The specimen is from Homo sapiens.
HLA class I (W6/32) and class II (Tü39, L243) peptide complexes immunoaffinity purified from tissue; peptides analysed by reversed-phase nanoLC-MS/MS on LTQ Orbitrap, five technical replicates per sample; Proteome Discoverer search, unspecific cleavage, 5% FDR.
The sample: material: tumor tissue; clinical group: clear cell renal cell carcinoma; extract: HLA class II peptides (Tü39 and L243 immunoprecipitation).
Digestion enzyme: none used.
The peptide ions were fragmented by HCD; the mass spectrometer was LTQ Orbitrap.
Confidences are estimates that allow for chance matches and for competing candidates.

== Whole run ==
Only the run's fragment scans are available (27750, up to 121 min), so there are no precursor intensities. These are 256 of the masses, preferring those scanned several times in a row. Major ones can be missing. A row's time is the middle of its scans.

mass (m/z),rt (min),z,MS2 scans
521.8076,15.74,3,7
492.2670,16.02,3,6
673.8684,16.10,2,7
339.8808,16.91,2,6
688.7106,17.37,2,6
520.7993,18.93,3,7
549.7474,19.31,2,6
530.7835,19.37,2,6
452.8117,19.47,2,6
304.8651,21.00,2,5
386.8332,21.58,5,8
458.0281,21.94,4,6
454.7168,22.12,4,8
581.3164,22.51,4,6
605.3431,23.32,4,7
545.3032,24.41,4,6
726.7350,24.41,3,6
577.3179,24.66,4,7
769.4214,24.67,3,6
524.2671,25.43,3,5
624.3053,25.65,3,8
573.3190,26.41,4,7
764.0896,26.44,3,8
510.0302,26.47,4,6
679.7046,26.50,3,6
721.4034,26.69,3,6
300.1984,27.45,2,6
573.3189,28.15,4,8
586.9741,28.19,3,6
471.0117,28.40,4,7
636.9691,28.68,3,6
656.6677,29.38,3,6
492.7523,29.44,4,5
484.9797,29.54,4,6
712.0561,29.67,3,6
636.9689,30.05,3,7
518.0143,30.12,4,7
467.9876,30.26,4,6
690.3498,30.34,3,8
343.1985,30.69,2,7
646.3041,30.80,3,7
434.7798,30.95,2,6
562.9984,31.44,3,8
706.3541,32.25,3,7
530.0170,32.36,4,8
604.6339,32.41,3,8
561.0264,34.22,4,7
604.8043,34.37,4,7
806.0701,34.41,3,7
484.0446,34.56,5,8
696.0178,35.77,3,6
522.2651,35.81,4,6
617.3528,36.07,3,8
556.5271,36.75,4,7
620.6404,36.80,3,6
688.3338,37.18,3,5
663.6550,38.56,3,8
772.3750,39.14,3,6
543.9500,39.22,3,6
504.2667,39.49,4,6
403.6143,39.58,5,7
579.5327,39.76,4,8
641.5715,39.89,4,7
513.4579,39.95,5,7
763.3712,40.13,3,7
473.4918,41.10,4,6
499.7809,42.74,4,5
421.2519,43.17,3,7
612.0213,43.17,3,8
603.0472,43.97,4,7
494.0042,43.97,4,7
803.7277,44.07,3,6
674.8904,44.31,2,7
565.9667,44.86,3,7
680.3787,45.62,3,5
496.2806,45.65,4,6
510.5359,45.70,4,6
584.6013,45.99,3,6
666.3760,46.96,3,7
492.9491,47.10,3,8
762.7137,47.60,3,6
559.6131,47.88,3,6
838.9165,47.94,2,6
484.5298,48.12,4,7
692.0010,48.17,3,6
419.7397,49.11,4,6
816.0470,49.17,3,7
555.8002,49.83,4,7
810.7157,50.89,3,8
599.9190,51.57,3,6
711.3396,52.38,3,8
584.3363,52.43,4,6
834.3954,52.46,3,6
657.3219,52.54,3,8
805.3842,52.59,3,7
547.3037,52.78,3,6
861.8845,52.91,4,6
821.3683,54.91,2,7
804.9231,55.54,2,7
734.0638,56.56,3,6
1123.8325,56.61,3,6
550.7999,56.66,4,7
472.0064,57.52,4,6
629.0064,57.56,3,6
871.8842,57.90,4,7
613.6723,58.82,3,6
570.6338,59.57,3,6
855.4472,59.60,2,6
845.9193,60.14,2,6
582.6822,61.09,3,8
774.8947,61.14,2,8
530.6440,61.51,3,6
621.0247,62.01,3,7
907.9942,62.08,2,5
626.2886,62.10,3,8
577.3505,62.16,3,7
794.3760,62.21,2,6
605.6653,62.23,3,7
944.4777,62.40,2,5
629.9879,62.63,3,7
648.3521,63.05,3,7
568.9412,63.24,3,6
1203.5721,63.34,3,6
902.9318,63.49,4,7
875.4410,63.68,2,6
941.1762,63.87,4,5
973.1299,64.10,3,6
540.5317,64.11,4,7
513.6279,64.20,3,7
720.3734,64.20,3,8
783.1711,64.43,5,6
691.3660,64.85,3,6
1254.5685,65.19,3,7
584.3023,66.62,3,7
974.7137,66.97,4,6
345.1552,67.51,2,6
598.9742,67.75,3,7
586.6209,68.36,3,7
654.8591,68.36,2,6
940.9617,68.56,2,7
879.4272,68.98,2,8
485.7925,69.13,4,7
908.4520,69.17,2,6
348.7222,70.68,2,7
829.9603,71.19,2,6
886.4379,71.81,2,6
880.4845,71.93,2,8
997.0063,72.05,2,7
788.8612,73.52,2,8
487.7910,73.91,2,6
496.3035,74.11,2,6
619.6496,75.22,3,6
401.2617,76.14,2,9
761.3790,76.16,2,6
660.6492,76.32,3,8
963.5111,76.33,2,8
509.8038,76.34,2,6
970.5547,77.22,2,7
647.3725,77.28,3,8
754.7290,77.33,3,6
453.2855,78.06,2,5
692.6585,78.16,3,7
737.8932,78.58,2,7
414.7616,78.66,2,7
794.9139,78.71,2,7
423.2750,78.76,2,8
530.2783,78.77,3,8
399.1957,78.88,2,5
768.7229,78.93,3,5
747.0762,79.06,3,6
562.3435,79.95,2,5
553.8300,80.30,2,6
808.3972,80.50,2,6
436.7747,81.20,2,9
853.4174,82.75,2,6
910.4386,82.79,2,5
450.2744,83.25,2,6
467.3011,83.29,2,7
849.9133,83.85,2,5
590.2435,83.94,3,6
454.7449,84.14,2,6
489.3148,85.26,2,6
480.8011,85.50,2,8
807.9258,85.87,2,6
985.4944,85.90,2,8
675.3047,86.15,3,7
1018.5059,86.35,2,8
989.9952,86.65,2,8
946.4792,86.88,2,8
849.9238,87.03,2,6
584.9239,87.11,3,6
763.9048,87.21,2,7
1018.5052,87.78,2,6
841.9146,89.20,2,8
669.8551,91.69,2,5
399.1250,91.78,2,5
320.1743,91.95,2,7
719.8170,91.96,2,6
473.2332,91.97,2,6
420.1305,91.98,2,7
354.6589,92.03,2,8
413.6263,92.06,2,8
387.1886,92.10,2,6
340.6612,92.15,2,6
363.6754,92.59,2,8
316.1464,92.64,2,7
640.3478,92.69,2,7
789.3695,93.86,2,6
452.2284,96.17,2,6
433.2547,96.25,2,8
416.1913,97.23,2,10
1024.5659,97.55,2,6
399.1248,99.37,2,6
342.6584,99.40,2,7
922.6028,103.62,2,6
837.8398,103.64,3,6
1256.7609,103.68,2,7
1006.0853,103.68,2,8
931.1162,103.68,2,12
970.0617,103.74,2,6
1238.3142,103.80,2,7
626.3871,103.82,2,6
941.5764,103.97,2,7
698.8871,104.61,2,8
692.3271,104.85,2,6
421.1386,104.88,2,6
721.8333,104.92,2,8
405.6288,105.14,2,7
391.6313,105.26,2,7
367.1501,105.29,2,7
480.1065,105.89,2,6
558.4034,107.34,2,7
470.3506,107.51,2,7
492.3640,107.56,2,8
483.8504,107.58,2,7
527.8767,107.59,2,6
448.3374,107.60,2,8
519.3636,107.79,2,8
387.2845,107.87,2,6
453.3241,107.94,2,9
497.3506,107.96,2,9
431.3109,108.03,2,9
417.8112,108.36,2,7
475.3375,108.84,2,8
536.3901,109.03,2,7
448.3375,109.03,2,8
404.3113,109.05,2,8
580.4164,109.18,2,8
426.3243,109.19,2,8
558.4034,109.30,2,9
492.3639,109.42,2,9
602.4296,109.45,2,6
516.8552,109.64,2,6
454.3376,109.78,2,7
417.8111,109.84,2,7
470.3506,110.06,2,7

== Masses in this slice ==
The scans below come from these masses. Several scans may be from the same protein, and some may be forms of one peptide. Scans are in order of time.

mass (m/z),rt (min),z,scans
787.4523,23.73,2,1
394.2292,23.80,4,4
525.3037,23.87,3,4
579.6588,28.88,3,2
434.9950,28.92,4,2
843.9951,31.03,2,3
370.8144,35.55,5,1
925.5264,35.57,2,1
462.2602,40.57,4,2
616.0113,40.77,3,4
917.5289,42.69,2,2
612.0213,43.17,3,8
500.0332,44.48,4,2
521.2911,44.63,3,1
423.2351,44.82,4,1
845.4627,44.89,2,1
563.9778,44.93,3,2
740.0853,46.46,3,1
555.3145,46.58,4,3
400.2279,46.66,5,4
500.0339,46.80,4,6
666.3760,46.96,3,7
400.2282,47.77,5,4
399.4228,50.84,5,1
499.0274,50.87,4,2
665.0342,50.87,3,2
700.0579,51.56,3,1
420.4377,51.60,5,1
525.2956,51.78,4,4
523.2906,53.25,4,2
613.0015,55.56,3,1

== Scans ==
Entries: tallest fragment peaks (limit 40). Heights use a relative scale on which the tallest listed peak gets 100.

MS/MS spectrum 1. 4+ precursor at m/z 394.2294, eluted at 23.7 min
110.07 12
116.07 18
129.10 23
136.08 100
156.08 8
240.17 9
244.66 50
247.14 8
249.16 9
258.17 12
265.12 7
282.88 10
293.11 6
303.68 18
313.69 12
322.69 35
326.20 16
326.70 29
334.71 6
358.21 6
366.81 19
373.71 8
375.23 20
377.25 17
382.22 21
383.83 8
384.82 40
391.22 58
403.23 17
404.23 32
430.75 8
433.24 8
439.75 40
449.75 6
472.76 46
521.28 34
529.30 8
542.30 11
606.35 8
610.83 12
Hits:
#1 KKYLYEIARRHP [high]
From: Albumin (ALB, P02768)
Fragment assignments:
116.07,y1
375.23,y6^2
439.75,y7^2
521.28,y8^2
129.10,b2^2
430.75,y7-H2O^2
240.17,b2-NH3
403.23,b3-NH3
258.17,b4-H2O^2
404.23,b6-H2O^2
110.07,Imm-H
136.08,Imm-Y

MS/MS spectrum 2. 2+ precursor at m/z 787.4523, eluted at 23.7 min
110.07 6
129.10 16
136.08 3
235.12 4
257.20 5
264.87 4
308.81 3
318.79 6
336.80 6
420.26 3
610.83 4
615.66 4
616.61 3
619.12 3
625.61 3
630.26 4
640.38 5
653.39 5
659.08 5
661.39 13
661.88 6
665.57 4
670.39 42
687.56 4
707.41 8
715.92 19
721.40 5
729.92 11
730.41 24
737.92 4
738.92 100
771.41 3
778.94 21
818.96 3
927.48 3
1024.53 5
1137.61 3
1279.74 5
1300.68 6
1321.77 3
Hits:
#1 KKYLYEIARRHP [high]
From: Albumin (ALB, P02768)
Fragment assignments:
257.20,b2
420.26,b3
1321.77,b10
661.39,b10^2
729.92,b11^2
235.12,y2-H2O
1024.53,y8-NH3
1137.61,y9-NH3
1300.68,y10-NH3
721.40,b11-NH3^2
778.94,parent-NH3^2
110.07,Imm-H
136.08,Imm-Y

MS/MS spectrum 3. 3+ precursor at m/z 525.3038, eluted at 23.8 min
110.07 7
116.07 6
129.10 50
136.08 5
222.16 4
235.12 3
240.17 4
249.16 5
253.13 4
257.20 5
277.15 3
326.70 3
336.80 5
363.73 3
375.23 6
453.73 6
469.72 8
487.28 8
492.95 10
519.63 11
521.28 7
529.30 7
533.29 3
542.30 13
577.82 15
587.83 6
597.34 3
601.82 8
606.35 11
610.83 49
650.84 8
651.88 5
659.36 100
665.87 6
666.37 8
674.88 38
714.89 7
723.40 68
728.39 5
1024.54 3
Same neutral mass as scan 1, in a different charge state and at about the same time. Shared peaks include scan 1's b2^2, y1, y6^2 and y8^2.
Hits:
#1 KKYLYEIARRHP [very high]
From: Albumin (ALB, P02768)
Fragment assignments:
116.07,y1
253.13,y2
375.23,y6^2
521.28,y8^2
577.82,y9^2
659.36,y10^2
723.40,y11^2
257.20,b2
129.10,b2^2
235.12,y2-H2O
1024.54,y8-NH3
650.84,y10-NH3^2
714.89,y11-NH3^2
240.17,b2-NH3
519.63,parent-NH3^3
249.16,internal YL-CO
277.15,internal YL
110.07,Imm-H
136.08,Imm-Y

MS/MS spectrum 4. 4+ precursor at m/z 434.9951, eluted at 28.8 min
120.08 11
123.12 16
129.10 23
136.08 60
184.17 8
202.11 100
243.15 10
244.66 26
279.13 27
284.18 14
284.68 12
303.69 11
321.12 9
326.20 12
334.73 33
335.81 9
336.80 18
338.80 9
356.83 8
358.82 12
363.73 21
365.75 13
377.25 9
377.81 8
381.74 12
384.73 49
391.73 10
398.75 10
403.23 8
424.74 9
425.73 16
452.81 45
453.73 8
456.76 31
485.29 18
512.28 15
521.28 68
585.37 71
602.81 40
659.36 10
Relative to scan 3, this peptide measures about 163.06 Da heavier. The peaks in common include that scan's b2^2. Moved by the same mass, divided by the ion's charge: that scan's y1 to 279.13 (y2 here), y6^2 to 456.76 (y7^2 here), y8^2 to 602.81 (y9^2 here), y9^2 to 659.36 (y10^2 here).
Hits:
#1 KKYLYEIARRHPY [very high]
From: Albumin (ALB, P02768)
Fragment assignments:
279.13,y2
456.76,y7^2
521.28,y8^2
602.81,y9^2
659.36,y10^2
129.10,b2^2
512.28,y8-H2O^2
403.23,b3-NH3
136.08,Imm-Y

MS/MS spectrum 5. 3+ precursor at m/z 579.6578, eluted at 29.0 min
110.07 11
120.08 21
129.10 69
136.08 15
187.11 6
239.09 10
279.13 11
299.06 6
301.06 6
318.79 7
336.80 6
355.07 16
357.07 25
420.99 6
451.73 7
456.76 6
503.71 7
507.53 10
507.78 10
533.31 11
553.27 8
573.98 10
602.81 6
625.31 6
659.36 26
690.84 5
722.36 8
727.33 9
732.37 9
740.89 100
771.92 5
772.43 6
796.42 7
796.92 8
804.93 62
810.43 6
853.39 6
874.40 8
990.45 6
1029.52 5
The same neutral mass as scan 4, in a different charge state and at about the same time. Shared peaks include scan 4's b2^2, y2, y7^2, y9^2 and y10^2.
Hits:
#1 KKYLYEIARRHPY [very high]
From: Albumin (ALB, P02768)
Fragment assignments:
279.13,y2
456.76,y7^2
602.81,y9^2
659.36,y10^2
740.89,y11^2
804.93,y12^2
129.10,b2^2
732.37,y11-NH3^2
796.42,y12-NH3^2
573.98,parent-NH3^3
110.07,Imm-H
136.08,Imm-Y
796.92,y12-NH3^2 13C

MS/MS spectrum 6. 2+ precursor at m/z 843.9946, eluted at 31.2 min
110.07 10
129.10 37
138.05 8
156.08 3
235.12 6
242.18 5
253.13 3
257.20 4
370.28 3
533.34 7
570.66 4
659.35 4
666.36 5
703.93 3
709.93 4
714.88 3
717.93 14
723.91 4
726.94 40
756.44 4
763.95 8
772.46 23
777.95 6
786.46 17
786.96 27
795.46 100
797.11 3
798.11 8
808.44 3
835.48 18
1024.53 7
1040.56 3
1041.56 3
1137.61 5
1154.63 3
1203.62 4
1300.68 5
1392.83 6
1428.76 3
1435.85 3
Against scan 2, the neutral mass is about 113.08 Da heavier. Moved by the same mass, divided by the ion's charge: scan 2's b2 to 370.28 (b3 here), b3 to 533.34 (b4 here), b10^2 to 717.93 (b11^2 here), b11^2 to 786.46 (b12^2 here).
Hits:
#1 LKKYLYEIARRHP [very high]
From: Albumin (ALB, P02768)
Fragment assignments:
253.13,y2
1041.56,y8
1154.63,y9
659.35,y10^2
242.18,b2
370.28,b3
533.34,b4
717.93,b11^2
786.46,b12^2
235.12,y2-H2O
1024.53,y8-NH3
1137.61,y9-NH3
1300.68,y10-NH3
1428.76,y11-NH3
714.88,y11-NH3^2
777.95,b12-NH3^2
835.48,parent-NH3^2
110.07,Imm-H
786.96,b12^2 13C

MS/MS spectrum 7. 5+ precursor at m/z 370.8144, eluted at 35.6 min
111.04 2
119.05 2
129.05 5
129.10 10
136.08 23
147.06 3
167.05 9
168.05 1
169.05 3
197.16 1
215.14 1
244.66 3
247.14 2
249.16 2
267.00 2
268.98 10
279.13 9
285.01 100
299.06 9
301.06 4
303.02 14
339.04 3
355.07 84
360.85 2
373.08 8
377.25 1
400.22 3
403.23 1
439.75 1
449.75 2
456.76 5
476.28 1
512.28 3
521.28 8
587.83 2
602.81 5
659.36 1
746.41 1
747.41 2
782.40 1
Against scan 5, the neutral mass is about 113.08 Da heavier. Recurring here: scan 5's y2, y7^2, y9^2 and y10^2.
Hits:
#1 LKKYLYEIARRHPY [high]
From: Albumin (ALB, P02768)
Fragment assignments:
279.13,y2
400.22,y6^2
456.76,y7^2
521.28,y8^2
602.81,y9^2
659.36,y10^2
782.40,y6-NH3
512.28,y8-H2O^2
136.08,Imm-Y

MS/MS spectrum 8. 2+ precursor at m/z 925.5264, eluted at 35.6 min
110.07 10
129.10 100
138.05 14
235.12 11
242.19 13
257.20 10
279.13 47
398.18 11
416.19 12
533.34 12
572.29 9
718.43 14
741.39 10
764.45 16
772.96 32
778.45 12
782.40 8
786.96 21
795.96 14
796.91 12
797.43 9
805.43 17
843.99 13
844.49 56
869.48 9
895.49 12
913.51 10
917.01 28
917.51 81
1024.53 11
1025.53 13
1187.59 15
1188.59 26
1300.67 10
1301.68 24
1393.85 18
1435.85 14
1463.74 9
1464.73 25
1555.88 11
Compared with scan 6, the neutral mass is about 163.06 Da heavier. Recurring here: scan 6's b2 and b4. Shifted by that mass: scan 6's y2 to 416.19 (y3 here).
Hits:
#1 LKKYLYEIARRHPY [high]
From: Albumin (ALB, P02768)
Fragment assignments:
279.13,y2
416.19,y3
572.29,y4
242.19,b2
533.34,b4
398.18,y3-H2O
782.40,y6-NH3
895.49,y7-NH3
1024.53,y8-NH3
1187.59,y9-NH3
1300.67,y10-NH3
1463.74,y11-NH3
917.01,parent-NH3^2
110.07,Imm-H
1025.53,y8-NH3 13C

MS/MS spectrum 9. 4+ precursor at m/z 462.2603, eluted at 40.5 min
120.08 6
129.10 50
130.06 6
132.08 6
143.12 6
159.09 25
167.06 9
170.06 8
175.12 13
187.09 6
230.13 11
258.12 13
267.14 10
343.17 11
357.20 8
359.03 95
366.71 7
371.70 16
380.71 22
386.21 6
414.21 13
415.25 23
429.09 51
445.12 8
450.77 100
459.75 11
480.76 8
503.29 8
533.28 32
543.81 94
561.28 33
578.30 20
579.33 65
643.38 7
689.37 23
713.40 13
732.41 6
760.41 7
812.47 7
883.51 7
Hits:
#1 GERAFKAWAVARLSQR [very high]
From: Albumin (ALB, P02768)
Fragment assignments:
175.12,y1
503.29,y4
415.25,y7^2
450.77,y8^2
543.81,y9^2
579.33,y10^2
643.38,y11^2
343.17,b3
414.21,b4
561.28,b5
689.37,b6
760.41,b7
380.71,b7^2
713.40,y6-NH3
357.20,y6-NH3^2
812.47,y7-NH3
883.51,y8-NH3
371.70,b7-H2O^2
386.21,a4
533.28,a5
732.41,a7
230.13,internal AW-CO
258.12,internal AW
120.08,Imm-F
159.09,Imm-W

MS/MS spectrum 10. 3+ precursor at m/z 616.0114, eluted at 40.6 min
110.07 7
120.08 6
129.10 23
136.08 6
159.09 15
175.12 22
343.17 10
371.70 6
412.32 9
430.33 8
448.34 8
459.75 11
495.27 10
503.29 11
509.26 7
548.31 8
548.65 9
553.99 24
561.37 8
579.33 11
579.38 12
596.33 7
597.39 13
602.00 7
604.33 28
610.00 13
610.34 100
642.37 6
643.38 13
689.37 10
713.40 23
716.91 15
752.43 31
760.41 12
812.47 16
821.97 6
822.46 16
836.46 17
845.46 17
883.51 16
The same neutral mass as scan 9, at another charge and at about the same time. Recurring here: that scan's b3, b6, b7, y1, y4, y10^2 and y11^2.
Hits:
#1 GERAFKAWAVARLSQR [very high]
From: Albumin (ALB, P02768)
Fragment assignments:
175.12,y1
503.29,y4
579.33,y10^2
643.38,y11^2
716.91,y12^2
752.43,y13^2
553.99,y14^3
343.17,b3
689.37,b6
760.41,b7
509.26,b9^2
836.46,b15^2
642.37,y5-NH3
713.40,y6-NH3
812.47,y7-NH3
883.51,y8-NH3
821.97,y14-NH3^2
371.70,b7-H2O^2
610.00,parent-H2O^3
610.34,parent-NH3^3
120.08,Imm-F
159.09,Imm-W

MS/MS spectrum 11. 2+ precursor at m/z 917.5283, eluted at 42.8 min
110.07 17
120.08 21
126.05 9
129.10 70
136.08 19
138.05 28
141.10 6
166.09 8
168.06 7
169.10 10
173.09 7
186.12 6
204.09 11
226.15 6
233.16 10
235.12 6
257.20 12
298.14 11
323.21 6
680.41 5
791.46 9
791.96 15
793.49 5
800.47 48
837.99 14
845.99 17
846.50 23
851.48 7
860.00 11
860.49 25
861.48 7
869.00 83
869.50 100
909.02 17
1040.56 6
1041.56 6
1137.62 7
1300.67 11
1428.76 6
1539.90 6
Relative to scan 6, this peptide measures about 147.07 Da heavier. Shared peaks include scan 6's y8. Moved by the same mass, divided by the ion's charge: scan 6's b4 to 680.41 (b5 here), b11^2 to 791.46 (b12^2 here), b12^2 to 860.00 (b13^2 here).
Hits:
#1 FLKKYLYEIARRHP [high]
From: Albumin (ALB, P02768)
Fragment assignments:
1041.56,y8
680.41,b5
793.49,b6
791.46,b12^2
860.00,b13^2
235.12,y2-H2O
860.49,y7-H2O
1137.62,y9-NH3
1300.67,y10-NH3
1428.76,y11-NH3
851.48,b13-NH3^2
233.16,a2
909.02,parent-NH3^2
110.07,Imm-H
120.08,Imm-F
136.08,Imm-Y
791.96,b12^2 13C

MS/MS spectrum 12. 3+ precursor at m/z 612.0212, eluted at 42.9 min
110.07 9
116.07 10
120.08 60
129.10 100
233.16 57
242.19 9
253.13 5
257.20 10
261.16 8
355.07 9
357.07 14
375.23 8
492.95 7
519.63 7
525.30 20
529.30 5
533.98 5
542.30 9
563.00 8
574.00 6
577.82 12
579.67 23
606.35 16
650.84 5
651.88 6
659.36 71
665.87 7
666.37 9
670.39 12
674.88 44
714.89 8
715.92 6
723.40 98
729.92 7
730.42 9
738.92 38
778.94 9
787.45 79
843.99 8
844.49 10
Against scan 3, the neutral mass is about 260.15 Da heavier. The peaks in common include scan 3's y1, y2, y6^2, y9^2, y10^2 and y11^2.
Hits:
#1 FLKKYLYEIARRHP [very high]
From: Albumin (ALB, P02768)
Fragment assignments:
116.07,y1
253.13,y2
375.23,y6^2
577.82,y9^2
659.36,y10^2
723.40,y11^2
787.45,y12^2
525.30,y12^3
843.99,y13^2
563.00,y13^3
261.16,b2
650.84,y10-NH3^2
714.89,y11-NH3^2
778.94,y12-NH3^2
233.16,a2
606.35,parent-NH3^3
242.19,internal LK
257.20,internal KK
110.07,Imm-H
120.08,Imm-F
844.49,y13^2 13C

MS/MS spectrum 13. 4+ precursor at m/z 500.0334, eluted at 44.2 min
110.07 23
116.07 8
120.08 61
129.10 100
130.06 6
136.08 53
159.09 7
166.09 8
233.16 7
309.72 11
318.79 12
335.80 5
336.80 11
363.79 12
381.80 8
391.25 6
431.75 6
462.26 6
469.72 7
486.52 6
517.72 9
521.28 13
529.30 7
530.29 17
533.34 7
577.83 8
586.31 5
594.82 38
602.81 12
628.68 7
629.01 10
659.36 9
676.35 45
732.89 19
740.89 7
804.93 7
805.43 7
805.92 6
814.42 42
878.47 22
Against scan 7, the neutral mass is about 147.07 Da heavier. Shifted by that mass, divided by the ion's charge: that scan's y7^2 to 530.29 (y8^2 here), y8^2 to 594.82 (y9^2 here), y9^2 to 676.35 (y10^2 here), y10^2 to 732.89 (y11^2 here).
Hits:
#1 LKKYLYEIARRHPYF [very high]
From: Albumin (ALB, P02768)
Fragment assignments:
166.09,y1
530.29,y8^2
594.82,y9^2
676.35,y10^2
732.89,y11^2
814.42,y12^2
878.47,y13^2
628.68,y14^3
533.34,b4
586.31,y9-NH3^2
110.07,Imm-H
120.08,Imm-F
136.08,Imm-Y
629.01,y14^3 13C

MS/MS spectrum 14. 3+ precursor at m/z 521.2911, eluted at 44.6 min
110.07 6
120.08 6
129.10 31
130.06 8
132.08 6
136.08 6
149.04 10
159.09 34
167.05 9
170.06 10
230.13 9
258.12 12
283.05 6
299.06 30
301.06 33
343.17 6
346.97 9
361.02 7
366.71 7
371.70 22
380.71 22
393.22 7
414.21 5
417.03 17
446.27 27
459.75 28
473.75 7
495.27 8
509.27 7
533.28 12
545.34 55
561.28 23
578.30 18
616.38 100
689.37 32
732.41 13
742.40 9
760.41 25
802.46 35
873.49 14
Relative to scan 9, this peptide measures about 284.16 Da lighter. Recurring here: scan 9's b3, b4, b5, b6, b7 and b7^2.
Hits:
#1 GERAFKAWAVARLS [very high]
From: Albumin (ALB, P02768)
Fragment assignments:
446.27,y4
545.34,y5
616.38,y6
802.46,y7
873.49,y8
343.17,b3
414.21,b4
561.28,b5
689.37,b6
760.41,b7
380.71,b7^2
473.75,b8^2
509.27,b9^2
393.22,y7-NH3^2
742.40,b7-H2O
371.70,b7-H2O^2
533.28,a5
732.41,a7
230.13,internal AW-CO
258.12,internal AW
120.08,Imm-F
159.09,Imm-W

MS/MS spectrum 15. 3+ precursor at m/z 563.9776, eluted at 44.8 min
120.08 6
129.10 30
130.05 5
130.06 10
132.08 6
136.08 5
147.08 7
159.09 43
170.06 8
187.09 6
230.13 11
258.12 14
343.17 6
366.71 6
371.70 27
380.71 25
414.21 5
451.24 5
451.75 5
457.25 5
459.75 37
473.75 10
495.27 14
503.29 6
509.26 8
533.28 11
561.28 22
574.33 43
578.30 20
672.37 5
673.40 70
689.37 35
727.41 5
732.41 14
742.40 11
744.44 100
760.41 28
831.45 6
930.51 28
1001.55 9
Against scan 14, this peptide measures about 128.06 Da heavier. The peaks in common include scan 14's b3, b4, b5, b6, b7, b7^2, b8^2 and b9^2. Moved by the same mass: scan 14's y4 to 574.33 (y5 here), y5 to 673.40 (y6 here), y6 to 744.44 (y7 here), y7 to 930.51 (y8 here), y8 to 1001.55 (y9 here).
Hits:
#1 GERAFKAWAVARLSQ [very high]
From: Albumin (ALB, P02768)
Fragment assignments:
147.08,y1
503.29,y4
574.33,y5
673.40,y6
744.44,y7
930.51,y8
1001.55,y9
343.17,b3
414.21,b4
561.28,b5
689.37,b6
760.41,b7
380.71,b7^2
473.75,b8^2
509.26,b9^2
672.37,b12^2
130.05,y1-NH3
727.41,y7-NH3
457.25,y8-NH3^2
742.40,b7-H2O
371.70,b7-H2O^2
533.28,a5
732.41,a7
230.13,internal AW-CO
258.12,internal AW
120.08,Imm-F
159.09,Imm-W

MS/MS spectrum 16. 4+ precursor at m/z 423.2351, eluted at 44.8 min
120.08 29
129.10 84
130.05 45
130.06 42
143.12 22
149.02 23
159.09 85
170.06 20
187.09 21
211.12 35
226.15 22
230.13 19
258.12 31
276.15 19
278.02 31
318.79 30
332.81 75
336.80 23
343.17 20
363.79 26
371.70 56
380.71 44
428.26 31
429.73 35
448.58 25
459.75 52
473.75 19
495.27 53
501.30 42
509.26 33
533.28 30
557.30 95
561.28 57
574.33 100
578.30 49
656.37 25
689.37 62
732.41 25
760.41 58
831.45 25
The same neutral mass as scan 15, at another charge and at about the same time. Shared peaks include that scan's b3, b5, b6, b7, b7^2, b8^2, b9^2 and y5.
Hits:
#1 GERAFKAWAVARLSQ [very high]
From: Albumin (ALB, P02768)
Fragment assignments:
574.33,y5
343.17,b3
561.28,b5
689.37,b6
760.41,b7
380.71,b7^2
473.75,b8^2
509.26,b9^2
448.58,b12^3
130.05,y1-NH3
557.30,y5-NH3
656.37,y6-NH3
371.70,b7-H2O^2
533.28,a5
732.41,a7
230.13,internal AW-CO
258.12,internal AW
428.26,internal ARLS
120.08,Imm-F
159.09,Imm-W

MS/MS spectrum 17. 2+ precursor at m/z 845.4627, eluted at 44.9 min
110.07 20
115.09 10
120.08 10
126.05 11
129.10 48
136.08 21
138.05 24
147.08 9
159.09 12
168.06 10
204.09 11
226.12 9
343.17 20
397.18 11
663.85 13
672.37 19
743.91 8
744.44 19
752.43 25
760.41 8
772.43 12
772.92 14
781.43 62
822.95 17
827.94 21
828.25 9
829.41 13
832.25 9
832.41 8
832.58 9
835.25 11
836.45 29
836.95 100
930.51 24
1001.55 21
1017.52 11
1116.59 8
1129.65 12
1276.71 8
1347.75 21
Same neutral mass as scan 15, in a different charge state and at about the same time. The peaks in common include scan 15's b3, b7, b12^2, y1, y7, y8 and y9.
Hits:
#1 GERAFKAWAVARLSQ [very high]
From: Albumin (ALB, P02768)
Fragment assignments:
147.08,y1
744.44,y7
930.51,y8
1001.55,y9
1129.65,y10
1276.71,y11
1347.75,y12
752.43,y13^2
343.17,b3
760.41,b7
1017.52,b9
1116.59,b10
672.37,b12^2
772.43,b14^2
743.91,y13-NH3^2
397.18,b4-NH3
663.85,b12-NH3^2
836.45,parent-H2O^2
836.95,parent-NH3^2
120.08,Imm-F
159.09,Imm-W

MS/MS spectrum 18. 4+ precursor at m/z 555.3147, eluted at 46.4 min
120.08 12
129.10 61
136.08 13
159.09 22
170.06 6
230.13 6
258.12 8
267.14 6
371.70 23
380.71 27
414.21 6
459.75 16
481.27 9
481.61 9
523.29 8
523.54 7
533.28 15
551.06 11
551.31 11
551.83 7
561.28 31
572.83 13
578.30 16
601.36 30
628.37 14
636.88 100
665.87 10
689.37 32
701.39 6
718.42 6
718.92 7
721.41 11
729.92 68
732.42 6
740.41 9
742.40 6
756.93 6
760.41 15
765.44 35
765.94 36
Relative to scan 10, this peptide measures about 372.22 Da heavier. Recurring here: that scan's b6 and b7. Moved by the same mass, divided by the ion's charge: that scan's y10^2 to 765.44 (y13^2 here).
Hits:
#1 GERAFKAWAVARLSQRFPK [high]
From: Albumin (ALB, P02768)
Fragment assignments:
551.83,y9^2
601.36,y10^2
636.88,y11^2
729.92,y12^2
765.44,y13^2
414.21,b4
561.28,b5
689.37,b6
760.41,b7
380.71,b7^2
129.10,y1-H2O
628.37,y11-NH3^2
721.41,y12-NH3^2
756.93,y13-NH3^2
742.40,b7-H2O
371.70,b7-H2O^2
533.28,a5
732.42,a7
551.06,parent-NH3^4
230.13,internal AW-CO
258.12,internal AW
120.08,Imm-F
159.09,Imm-W
551.31,parent-NH3^4 13C
765.94,y13^2 13C

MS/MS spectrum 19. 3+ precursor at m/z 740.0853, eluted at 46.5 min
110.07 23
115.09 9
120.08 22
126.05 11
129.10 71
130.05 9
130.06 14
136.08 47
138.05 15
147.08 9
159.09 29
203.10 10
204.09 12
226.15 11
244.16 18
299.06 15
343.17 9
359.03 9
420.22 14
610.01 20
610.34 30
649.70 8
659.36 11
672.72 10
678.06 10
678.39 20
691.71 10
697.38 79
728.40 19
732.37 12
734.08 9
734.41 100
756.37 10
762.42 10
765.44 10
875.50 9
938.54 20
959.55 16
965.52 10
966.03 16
Against scan 10, the neutral mass is about 372.22 Da heavier. Recurring here: scan 10's b3. Moved by the same mass, divided by the ion's charge: scan 10's y4 to 875.50 (y7 here), y10^2 to 765.44 (y13^2 here), y13^2 to 938.54 (y16^2 here), y14^3 to 678.06 (y17^3 here).
Hits:
#1 GERAFKAWAVARLSQRFPK [high]
From: Albumin (ALB, P02768)
Fragment assignments:
244.16,y2
762.42,y6
875.50,y7
765.44,y13^2
938.54,y16^2
678.06,y17^3
343.17,b3
129.10,y1-H2O
226.15,y2-H2O
734.08,parent-H2O^3
734.41,parent-NH3^3
120.08,Imm-F
159.09,Imm-W
678.39,y17^3 13C

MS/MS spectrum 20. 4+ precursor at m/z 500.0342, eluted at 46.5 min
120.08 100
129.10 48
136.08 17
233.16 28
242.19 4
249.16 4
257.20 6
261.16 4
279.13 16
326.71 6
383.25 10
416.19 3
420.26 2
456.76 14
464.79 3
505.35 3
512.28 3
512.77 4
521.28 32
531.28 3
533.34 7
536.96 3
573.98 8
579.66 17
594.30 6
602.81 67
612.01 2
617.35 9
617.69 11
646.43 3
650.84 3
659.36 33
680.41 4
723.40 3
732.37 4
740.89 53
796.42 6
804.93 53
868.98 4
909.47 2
Against scan 8, the neutral mass is about 147.07 Da heavier. Recurring here: that scan's y2 and y3. Moved by the same mass: that scan's b4 to 680.41 (b5 here).
Hits:
#1 FLKKYLYEIARRHPY [very high]
From: Albumin (ALB, P02768)
Fragment assignments:
279.13,y2
416.19,y3
456.76,y7^2
521.28,y8^2
602.81,y9^2
659.36,y10^2
740.89,y11^2
804.93,y12^2
536.96,y12^3
868.98,y13^2
579.66,y13^3
617.35,y14^3
261.16,b2
680.41,b5
512.28,y8-H2O^2
512.77,y8-NH3^2
594.30,y9-NH3^2
650.84,y10-NH3^2
732.37,y11-NH3^2
796.42,y12-NH3^2
233.16,a2
242.19,internal LK
257.20,internal KK
420.26,internal KKY
533.34,internal LKKY
120.08,Imm-F
136.08,Imm-Y
617.69,y14^3 13C

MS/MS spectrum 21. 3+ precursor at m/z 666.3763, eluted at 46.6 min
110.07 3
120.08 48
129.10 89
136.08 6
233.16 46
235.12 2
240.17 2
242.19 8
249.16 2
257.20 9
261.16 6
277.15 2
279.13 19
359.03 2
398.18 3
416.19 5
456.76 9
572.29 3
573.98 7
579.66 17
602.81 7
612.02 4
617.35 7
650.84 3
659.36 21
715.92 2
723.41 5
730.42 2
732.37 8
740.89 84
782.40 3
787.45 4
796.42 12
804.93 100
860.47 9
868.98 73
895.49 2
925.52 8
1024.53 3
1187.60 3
Same neutral mass as scan 20, in a different charge state and at about the same time. Shared peaks include scan 20's y7^2, y9^2, y10^2, y11^2, y12^2, y13^2, y13^3 and y14^3.
Hits:
#1 FLKKYLYEIARRHPY [very high]
From: Albumin (ALB, P02768)
Fragment assignments:
279.13,y2
416.19,y3
572.29,y4
456.76,y7^2
602.81,y9^2
659.36,y10^2
740.89,y11^2
804.93,y12^2
868.98,y13^2
579.66,y13^3
925.52,y14^2
617.35,y14^3
261.16,b2
398.18,y3-H2O
782.40,y6-NH3
895.49,y7-NH3
1024.53,y8-NH3
1187.60,y9-NH3
650.84,y10-NH3^2
732.37,y11-NH3^2
796.42,y12-NH3^2
860.47,y13-NH3^2
233.16,a2
235.12,internal HP
242.19,internal LK
249.16,internal YL-CO
257.20,internal KK
277.15,internal YL
110.07,Imm-H
120.08,Imm-F
136.08,Imm-Y

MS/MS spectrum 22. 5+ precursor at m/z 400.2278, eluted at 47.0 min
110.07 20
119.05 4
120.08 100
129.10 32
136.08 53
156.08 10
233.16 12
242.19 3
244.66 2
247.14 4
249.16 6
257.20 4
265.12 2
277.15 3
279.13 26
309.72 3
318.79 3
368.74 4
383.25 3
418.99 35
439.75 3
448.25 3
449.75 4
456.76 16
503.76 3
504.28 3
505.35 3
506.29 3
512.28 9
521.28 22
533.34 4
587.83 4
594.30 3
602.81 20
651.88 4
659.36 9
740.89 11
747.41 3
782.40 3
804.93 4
Same neutral mass as scan 21, in a different charge state and at about the same time. The peaks in common include that scan's y2, y7^2, y9^2, y10^2, y11^2 and y12^2.
Hits:
#1 FLKKYLYEIARRHPY [very high]
From: Albumin (ALB, P02768)
Fragment assignments:
279.13,y2
456.76,y7^2
521.28,y8^2
602.81,y9^2
659.36,y10^2
740.89,y11^2
804.93,y12^2
782.40,y6-NH3
448.25,y7-NH3^2
512.28,y8-H2O^2
594.30,y9-NH3^2
233.16,a2
242.19,internal LK
249.16,internal YL-CO
257.20,internal KK
277.15,internal YL
533.34,internal LKKY
110.07,Imm-H
120.08,Imm-F
136.08,Imm-Y

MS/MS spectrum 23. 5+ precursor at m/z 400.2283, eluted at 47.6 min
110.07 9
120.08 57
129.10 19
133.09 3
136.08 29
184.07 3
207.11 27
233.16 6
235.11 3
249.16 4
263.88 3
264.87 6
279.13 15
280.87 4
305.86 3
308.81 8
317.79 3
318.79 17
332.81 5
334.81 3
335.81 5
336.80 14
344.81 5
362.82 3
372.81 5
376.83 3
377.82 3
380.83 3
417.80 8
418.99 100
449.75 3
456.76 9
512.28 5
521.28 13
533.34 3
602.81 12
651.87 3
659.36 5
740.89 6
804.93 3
Same neutral mass as scan 21, in a different charge state. Shared peaks include that scan's y2, y7^2, y9^2, y10^2, y11^2 and y12^2.
Hits:
#1 FLKKYLYEIARRHPY [very high]
From: Albumin (ALB, P02768)
Fragment assignments:
279.13,y2
456.76,y7^2
521.28,y8^2
602.81,y9^2
659.36,y10^2
740.89,y11^2
804.93,y12^2
512.28,y8-H2O^2
233.16,a2
533.34,internal LKKY
110.07,Imm-H
120.08,Imm-F
136.08,Imm-Y

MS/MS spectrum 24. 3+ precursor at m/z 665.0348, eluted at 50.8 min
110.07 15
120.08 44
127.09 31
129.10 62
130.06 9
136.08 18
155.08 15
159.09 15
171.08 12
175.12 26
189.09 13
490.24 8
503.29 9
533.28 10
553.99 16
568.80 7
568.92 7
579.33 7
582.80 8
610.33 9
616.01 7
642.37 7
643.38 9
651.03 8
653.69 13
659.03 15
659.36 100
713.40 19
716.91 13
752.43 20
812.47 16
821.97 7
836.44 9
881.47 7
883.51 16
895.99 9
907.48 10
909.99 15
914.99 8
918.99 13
Against scan 10, this peptide measures about 147.07 Da heavier. Shared peaks include that scan's y1, y4, y10^2, y11^2, y12^2, y13^2 and y14^3. Shifted by that mass, divided by the ion's charge: that scan's b3 to 490.24 (b4 here), b6 to 836.44 (b7 here), b7 to 907.48 (b8 here), b9^2 to 582.80 (b10^2 here), b15^2 to 909.99 (b16^2 here).
Hits:
#1 FGERAFKAWAVARLSQR [very high]
From: Albumin (ALB, P02768)
Fragment assignments:
175.12,y1
503.29,y4
579.33,y10^2
643.38,y11^2
716.91,y12^2
752.43,y13^2
553.99,y14^3
616.01,y16^3
490.24,b4
836.44,b7
907.48,b8
582.80,b10^2
909.99,b16^2
642.37,y5-NH3
713.40,y6-NH3
812.47,y7-NH3
883.51,y8-NH3
821.97,y14-NH3^2
914.99,y16-NH3^2
659.03,parent-H2O^3
659.36,parent-NH3^3
533.28,internal FKAW
120.08,Imm-F
159.09,Imm-W

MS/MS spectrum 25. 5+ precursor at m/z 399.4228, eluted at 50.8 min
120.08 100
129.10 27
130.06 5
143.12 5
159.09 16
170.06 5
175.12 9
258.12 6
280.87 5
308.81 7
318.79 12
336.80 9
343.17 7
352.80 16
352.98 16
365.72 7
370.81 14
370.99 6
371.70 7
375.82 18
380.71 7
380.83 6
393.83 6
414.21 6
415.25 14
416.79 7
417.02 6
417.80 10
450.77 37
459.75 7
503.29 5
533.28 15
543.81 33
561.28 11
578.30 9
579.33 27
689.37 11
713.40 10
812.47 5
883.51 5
Same neutral mass as scan 24, in a different charge state and at about the same time. Recurring here: that scan's y1, y4 and y10^2.
Hits:
#1 FGERAFKAWAVARLSQR [very high]
From: Albumin (ALB, P02768)
Fragment assignments:
175.12,y1
503.29,y4
365.72,y6^2
415.25,y7^2
450.77,y8^2
543.81,y9^2
579.33,y10^2
561.28,b5
713.40,y6-NH3
812.47,y7-NH3
883.51,y8-NH3
533.28,a5
258.12,internal AW
343.17,internal GER
414.21,internal GERA
120.08,Imm-F
159.09,Imm-W

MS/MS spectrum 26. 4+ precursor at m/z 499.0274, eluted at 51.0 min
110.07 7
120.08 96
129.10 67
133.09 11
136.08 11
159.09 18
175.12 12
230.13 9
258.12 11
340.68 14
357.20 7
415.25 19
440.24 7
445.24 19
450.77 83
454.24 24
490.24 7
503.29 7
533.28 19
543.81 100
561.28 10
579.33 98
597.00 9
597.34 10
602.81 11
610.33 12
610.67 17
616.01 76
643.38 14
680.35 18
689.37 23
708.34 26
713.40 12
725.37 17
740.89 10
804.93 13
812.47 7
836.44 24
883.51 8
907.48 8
Same neutral mass as scan 24, at another charge and at about the same time. The peaks in common include scan 24's b4, b7, b8, y1, y4, y10^2, y11^2 and y16^3.
Hits:
#1 FGERAFKAWAVARLSQR [very high]
From: Albumin (ALB, P02768)
Fragment assignments:
175.12,y1
503.29,y4
415.25,y7^2
450.77,y8^2
543.81,y9^2
579.33,y10^2
643.38,y11^2
597.00,y15^3
616.01,y16^3
490.24,b4
561.28,b5
708.34,b6
836.44,b7
907.48,b8
454.24,b8^2
713.40,y6-NH3
812.47,y7-NH3
883.51,y8-NH3
445.24,b8-H2O^2
533.28,a5
680.35,a6
230.13,internal AW-CO
258.12,internal AW
120.08,Imm-F
159.09,Imm-W
597.34,y15^3 13C

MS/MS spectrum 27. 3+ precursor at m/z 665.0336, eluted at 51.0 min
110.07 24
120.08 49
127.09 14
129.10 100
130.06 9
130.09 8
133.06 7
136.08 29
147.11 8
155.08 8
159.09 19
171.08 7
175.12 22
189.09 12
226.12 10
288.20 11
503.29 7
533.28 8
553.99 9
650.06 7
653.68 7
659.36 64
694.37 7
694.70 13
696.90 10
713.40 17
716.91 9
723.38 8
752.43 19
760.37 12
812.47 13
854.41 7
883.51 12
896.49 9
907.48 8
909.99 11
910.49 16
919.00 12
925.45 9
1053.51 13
The same neutral mass as scan 26, in a different charge state and at about the same time. The peaks in common include scan 26's b8, y1 and y4.
Hits:
#1 FGERAFKAWAVARLSQR [high]
From: Albumin (ALB, P02768)
Fragment assignments:
175.12,y1
503.29,y4
716.91,y12^2
752.43,y13^2
553.99,y14^3
907.48,b8
909.99,b16^2
713.40,y6-NH3
812.47,y7-NH3
883.51,y8-NH3
659.36,parent-NH3^3
533.28,internal FKAW
120.08,Imm-F
159.09,Imm-W
910.49,b16^2 13C

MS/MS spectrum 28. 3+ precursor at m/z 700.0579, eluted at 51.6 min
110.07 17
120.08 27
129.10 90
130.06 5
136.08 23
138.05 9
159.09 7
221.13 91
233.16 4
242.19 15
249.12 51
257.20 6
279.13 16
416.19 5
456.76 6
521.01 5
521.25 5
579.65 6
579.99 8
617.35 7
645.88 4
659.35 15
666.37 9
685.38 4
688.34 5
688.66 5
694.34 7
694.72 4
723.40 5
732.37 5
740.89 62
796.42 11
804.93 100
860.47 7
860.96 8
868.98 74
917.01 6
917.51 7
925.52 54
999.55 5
Relative to scan 20, this peptide measures about 101.04 Da heavier. Recurring here: scan 20's y3, y7^2, y10^2, y11^2, y12^2, y13^2, y13^3 and y14^3.
Hits:
#1 TFLKKYLYEIARRHPY [very high]
From: Albumin (ALB, P02768)
Fragment assignments:
279.13,y2
416.19,y3
456.76,y7^2
659.35,y10^2
740.89,y11^2
804.93,y12^2
868.98,y13^2
579.65,y13^3
925.52,y14^2
617.35,y14^3
666.37,y15^3
249.12,b2
732.37,y11-NH3^2
796.42,y12-NH3^2
860.47,y13-NH3^2
917.01,y14-NH3^2
221.13,a2
242.19,internal LK
257.20,internal KK
110.07,Imm-H
120.08,Imm-F
136.08,Imm-Y
579.99,y13^3 13C
860.96,y13-NH3^2 13C
917.51,y14-NH3^2 13C

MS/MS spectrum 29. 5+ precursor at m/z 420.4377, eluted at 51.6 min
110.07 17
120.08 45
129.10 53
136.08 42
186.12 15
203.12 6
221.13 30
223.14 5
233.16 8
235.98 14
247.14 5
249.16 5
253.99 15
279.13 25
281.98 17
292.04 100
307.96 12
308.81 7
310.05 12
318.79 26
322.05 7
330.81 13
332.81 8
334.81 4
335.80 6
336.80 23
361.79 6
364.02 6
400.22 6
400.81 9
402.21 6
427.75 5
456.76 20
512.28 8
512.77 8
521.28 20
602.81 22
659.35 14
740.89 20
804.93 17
Same neutral mass as scan 28, at another charge and at about the same time. Shared peaks include that scan's y2, y7^2, y10^2, y11^2 and y12^2.
Hits:
#1 TFLKKYLYEIARRHPY [very high]
From: Albumin (ALB, P02768)
Fragment assignments:
279.13,y2
400.22,y6^2
456.76,y7^2
521.28,y8^2
602.81,y9^2
402.21,y9^3
659.35,y10^2
740.89,y11^2
804.93,y12^2
512.28,y8-H2O^2
221.13,a2
110.07,Imm-H
120.08,Imm-F
136.08,Imm-Y
512.77,y8-H2O^2 13C

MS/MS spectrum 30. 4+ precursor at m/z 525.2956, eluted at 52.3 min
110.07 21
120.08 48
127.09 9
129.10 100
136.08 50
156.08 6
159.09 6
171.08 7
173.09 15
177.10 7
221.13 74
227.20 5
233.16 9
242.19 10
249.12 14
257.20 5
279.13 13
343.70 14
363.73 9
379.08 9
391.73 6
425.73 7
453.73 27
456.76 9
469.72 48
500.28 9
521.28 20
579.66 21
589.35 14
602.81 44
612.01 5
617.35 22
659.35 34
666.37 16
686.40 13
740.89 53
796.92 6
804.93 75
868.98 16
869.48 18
Same neutral mass as scan 29, in a different charge state. Recurring here: that scan's y2, y7^2, y8^2, y9^2, y10^2, y11^2 and y12^2.
Hits:
#1 TFLKKYLYEIARRHPY [very high]
From: Albumin (ALB, P02768)
Fragment assignments:
279.13,y2
456.76,y7^2
521.28,y8^2
602.81,y9^2
659.35,y10^2
740.89,y11^2
804.93,y12^2
868.98,y13^2
579.66,y13^3
617.35,y14^3
666.37,y15^3
249.12,b2
221.13,a2
242.19,internal LK
257.20,internal KK
110.07,Imm-H
120.08,Imm-F
136.08,Imm-Y
869.48,y13^2 13C

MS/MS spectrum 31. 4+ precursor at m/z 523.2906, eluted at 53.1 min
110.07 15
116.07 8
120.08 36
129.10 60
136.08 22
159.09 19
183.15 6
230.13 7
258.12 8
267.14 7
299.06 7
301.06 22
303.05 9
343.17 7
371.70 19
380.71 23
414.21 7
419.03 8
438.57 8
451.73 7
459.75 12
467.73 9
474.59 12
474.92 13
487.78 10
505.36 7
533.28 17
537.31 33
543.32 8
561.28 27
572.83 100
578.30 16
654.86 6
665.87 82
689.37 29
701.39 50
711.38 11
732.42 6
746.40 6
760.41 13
Relative to scan 18, this peptide measures about 128.10 Da lighter. Recurring here: scan 18's b4, b5, b6, b7 and b7^2. Moved by the same mass, divided by the ion's charge: scan 18's y9^2 to 487.78 (y8^2 here), y10^2 to 537.31 (y9^2 here), y11^2 to 572.83 (y10^2 here), y12^2 to 665.87 (y11^2 here), y13^2 to 701.39 (y12^2 here).
Hits:
#1 GERAFKAWAVARLSQRFP [very high]
From: Albumin (ALB, P02768)
Fragment assignments:
116.07,y1
487.78,y8^2
537.31,y9^2
572.83,y10^2
665.87,y11^2
701.39,y12^2
343.17,b3
414.21,b4
561.28,b5
689.37,b6
760.41,b7
380.71,b7^2
371.70,b7-H2O^2
533.28,a5
732.42,a7
230.13,internal AW-CO
258.12,internal AW
120.08,Imm-F
159.09,Imm-W

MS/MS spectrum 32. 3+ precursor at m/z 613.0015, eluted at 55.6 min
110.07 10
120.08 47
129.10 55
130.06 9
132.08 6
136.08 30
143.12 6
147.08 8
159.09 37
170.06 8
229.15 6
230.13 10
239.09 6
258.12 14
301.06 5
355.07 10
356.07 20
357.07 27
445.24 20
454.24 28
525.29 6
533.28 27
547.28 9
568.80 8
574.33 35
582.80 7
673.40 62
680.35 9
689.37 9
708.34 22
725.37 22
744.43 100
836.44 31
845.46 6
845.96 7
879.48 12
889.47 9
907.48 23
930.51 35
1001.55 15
Relative to scan 16, the neutral mass is about 147.07 Da heavier. The peaks in common include that scan's y5. Moved by the same mass, divided by the ion's charge: scan 16's b5 to 708.34 (b6 here), b6 to 836.44 (b7 here), b7 to 907.48 (b8 here), b7^2 to 454.24 (b8^2 here), b8^2 to 547.28 (b9^2 here).
Hits:
#1 FGERAFKAWAVARLSQ [very high]
From: Albumin (ALB, P02768)
Fragment assignments:
147.08,y1
574.33,y5
673.40,y6
744.43,y7
930.51,y8
1001.55,y9
845.46,y15^2
708.34,b6
836.44,b7
907.48,b8
454.24,b8^2
547.28,b9^2
582.80,b10^2
845.96,b15^2
889.47,b8-H2O
445.24,b8-H2O^2
680.35,a6
879.48,a8
230.13,internal AW-CO
258.12,internal AW
533.28,internal FKAW
120.08,Imm-F
159.09,Imm-W

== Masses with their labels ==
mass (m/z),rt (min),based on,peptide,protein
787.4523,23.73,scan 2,KKYLYEIARRHP,ALB
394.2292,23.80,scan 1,KKYLYEIARRHP,ALB
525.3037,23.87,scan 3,KKYLYEIARRHP,ALB
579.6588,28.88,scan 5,KKYLYEIARRHPY,ALB
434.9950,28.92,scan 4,KKYLYEIARRHPY,ALB
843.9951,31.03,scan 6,LKKYLYEIARRHP,ALB
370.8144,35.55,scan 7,LKKYLYEIARRHPY,ALB
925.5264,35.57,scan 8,LKKYLYEIARRHPY,ALB
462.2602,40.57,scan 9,GERAFKAWAVARLSQR,ALB
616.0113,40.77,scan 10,GERAFKAWAVARLSQR,ALB
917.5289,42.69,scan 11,FLKKYLYEIARRHP,ALB
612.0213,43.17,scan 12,FLKKYLYEIARRHP,ALB
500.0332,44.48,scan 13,LKKYLYEIARRHPYF,ALB
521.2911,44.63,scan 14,GERAFKAWAVARLS,ALB
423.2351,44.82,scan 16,GERAFKAWAVARLSQ,ALB
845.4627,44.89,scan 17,GERAFKAWAVARLSQ,ALB
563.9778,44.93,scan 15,GERAFKAWAVARLSQ,ALB
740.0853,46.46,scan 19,GERAFKAWAVARLSQRFPK,ALB
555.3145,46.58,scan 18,GERAFKAWAVARLSQRFPK,ALB
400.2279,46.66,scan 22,FLKKYLYEIARRHPY,ALB
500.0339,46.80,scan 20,FLKKYLYEIARRHPY,ALB
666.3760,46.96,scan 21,FLKKYLYEIARRHPY,ALB
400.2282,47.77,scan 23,FLKKYLYEIARRHPY,ALB
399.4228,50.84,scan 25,FGERAFKAWAVARLSQR,ALB
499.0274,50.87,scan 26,FGERAFKAWAVARLSQR,ALB
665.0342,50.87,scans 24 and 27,FGERAFKAWAVARLSQR,ALB
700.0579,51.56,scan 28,TFLKKYLYEIARRHPY,ALB
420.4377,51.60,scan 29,TFLKKYLYEIARRHPY,ALB
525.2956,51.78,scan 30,TFLKKYLYEIARRHPY,ALB
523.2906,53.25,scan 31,GERAFKAWAVARLSQRFP,ALB
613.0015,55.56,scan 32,FGERAFKAWAVARLSQ,ALB

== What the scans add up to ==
- Scans 1, 2, 3, 4, 5, 6, 7, 8, 9, 10, 11, 12, 13, 14, 15, 16, 17, 18, 19, 20, 21, 22, 23, 24, 25, 26, 27, 28, 29, 30, 31 and 32: 15 peptides of Albumin (ALB, P02768). These scans cover residues 157-173 and 230-249 of its 609 residues.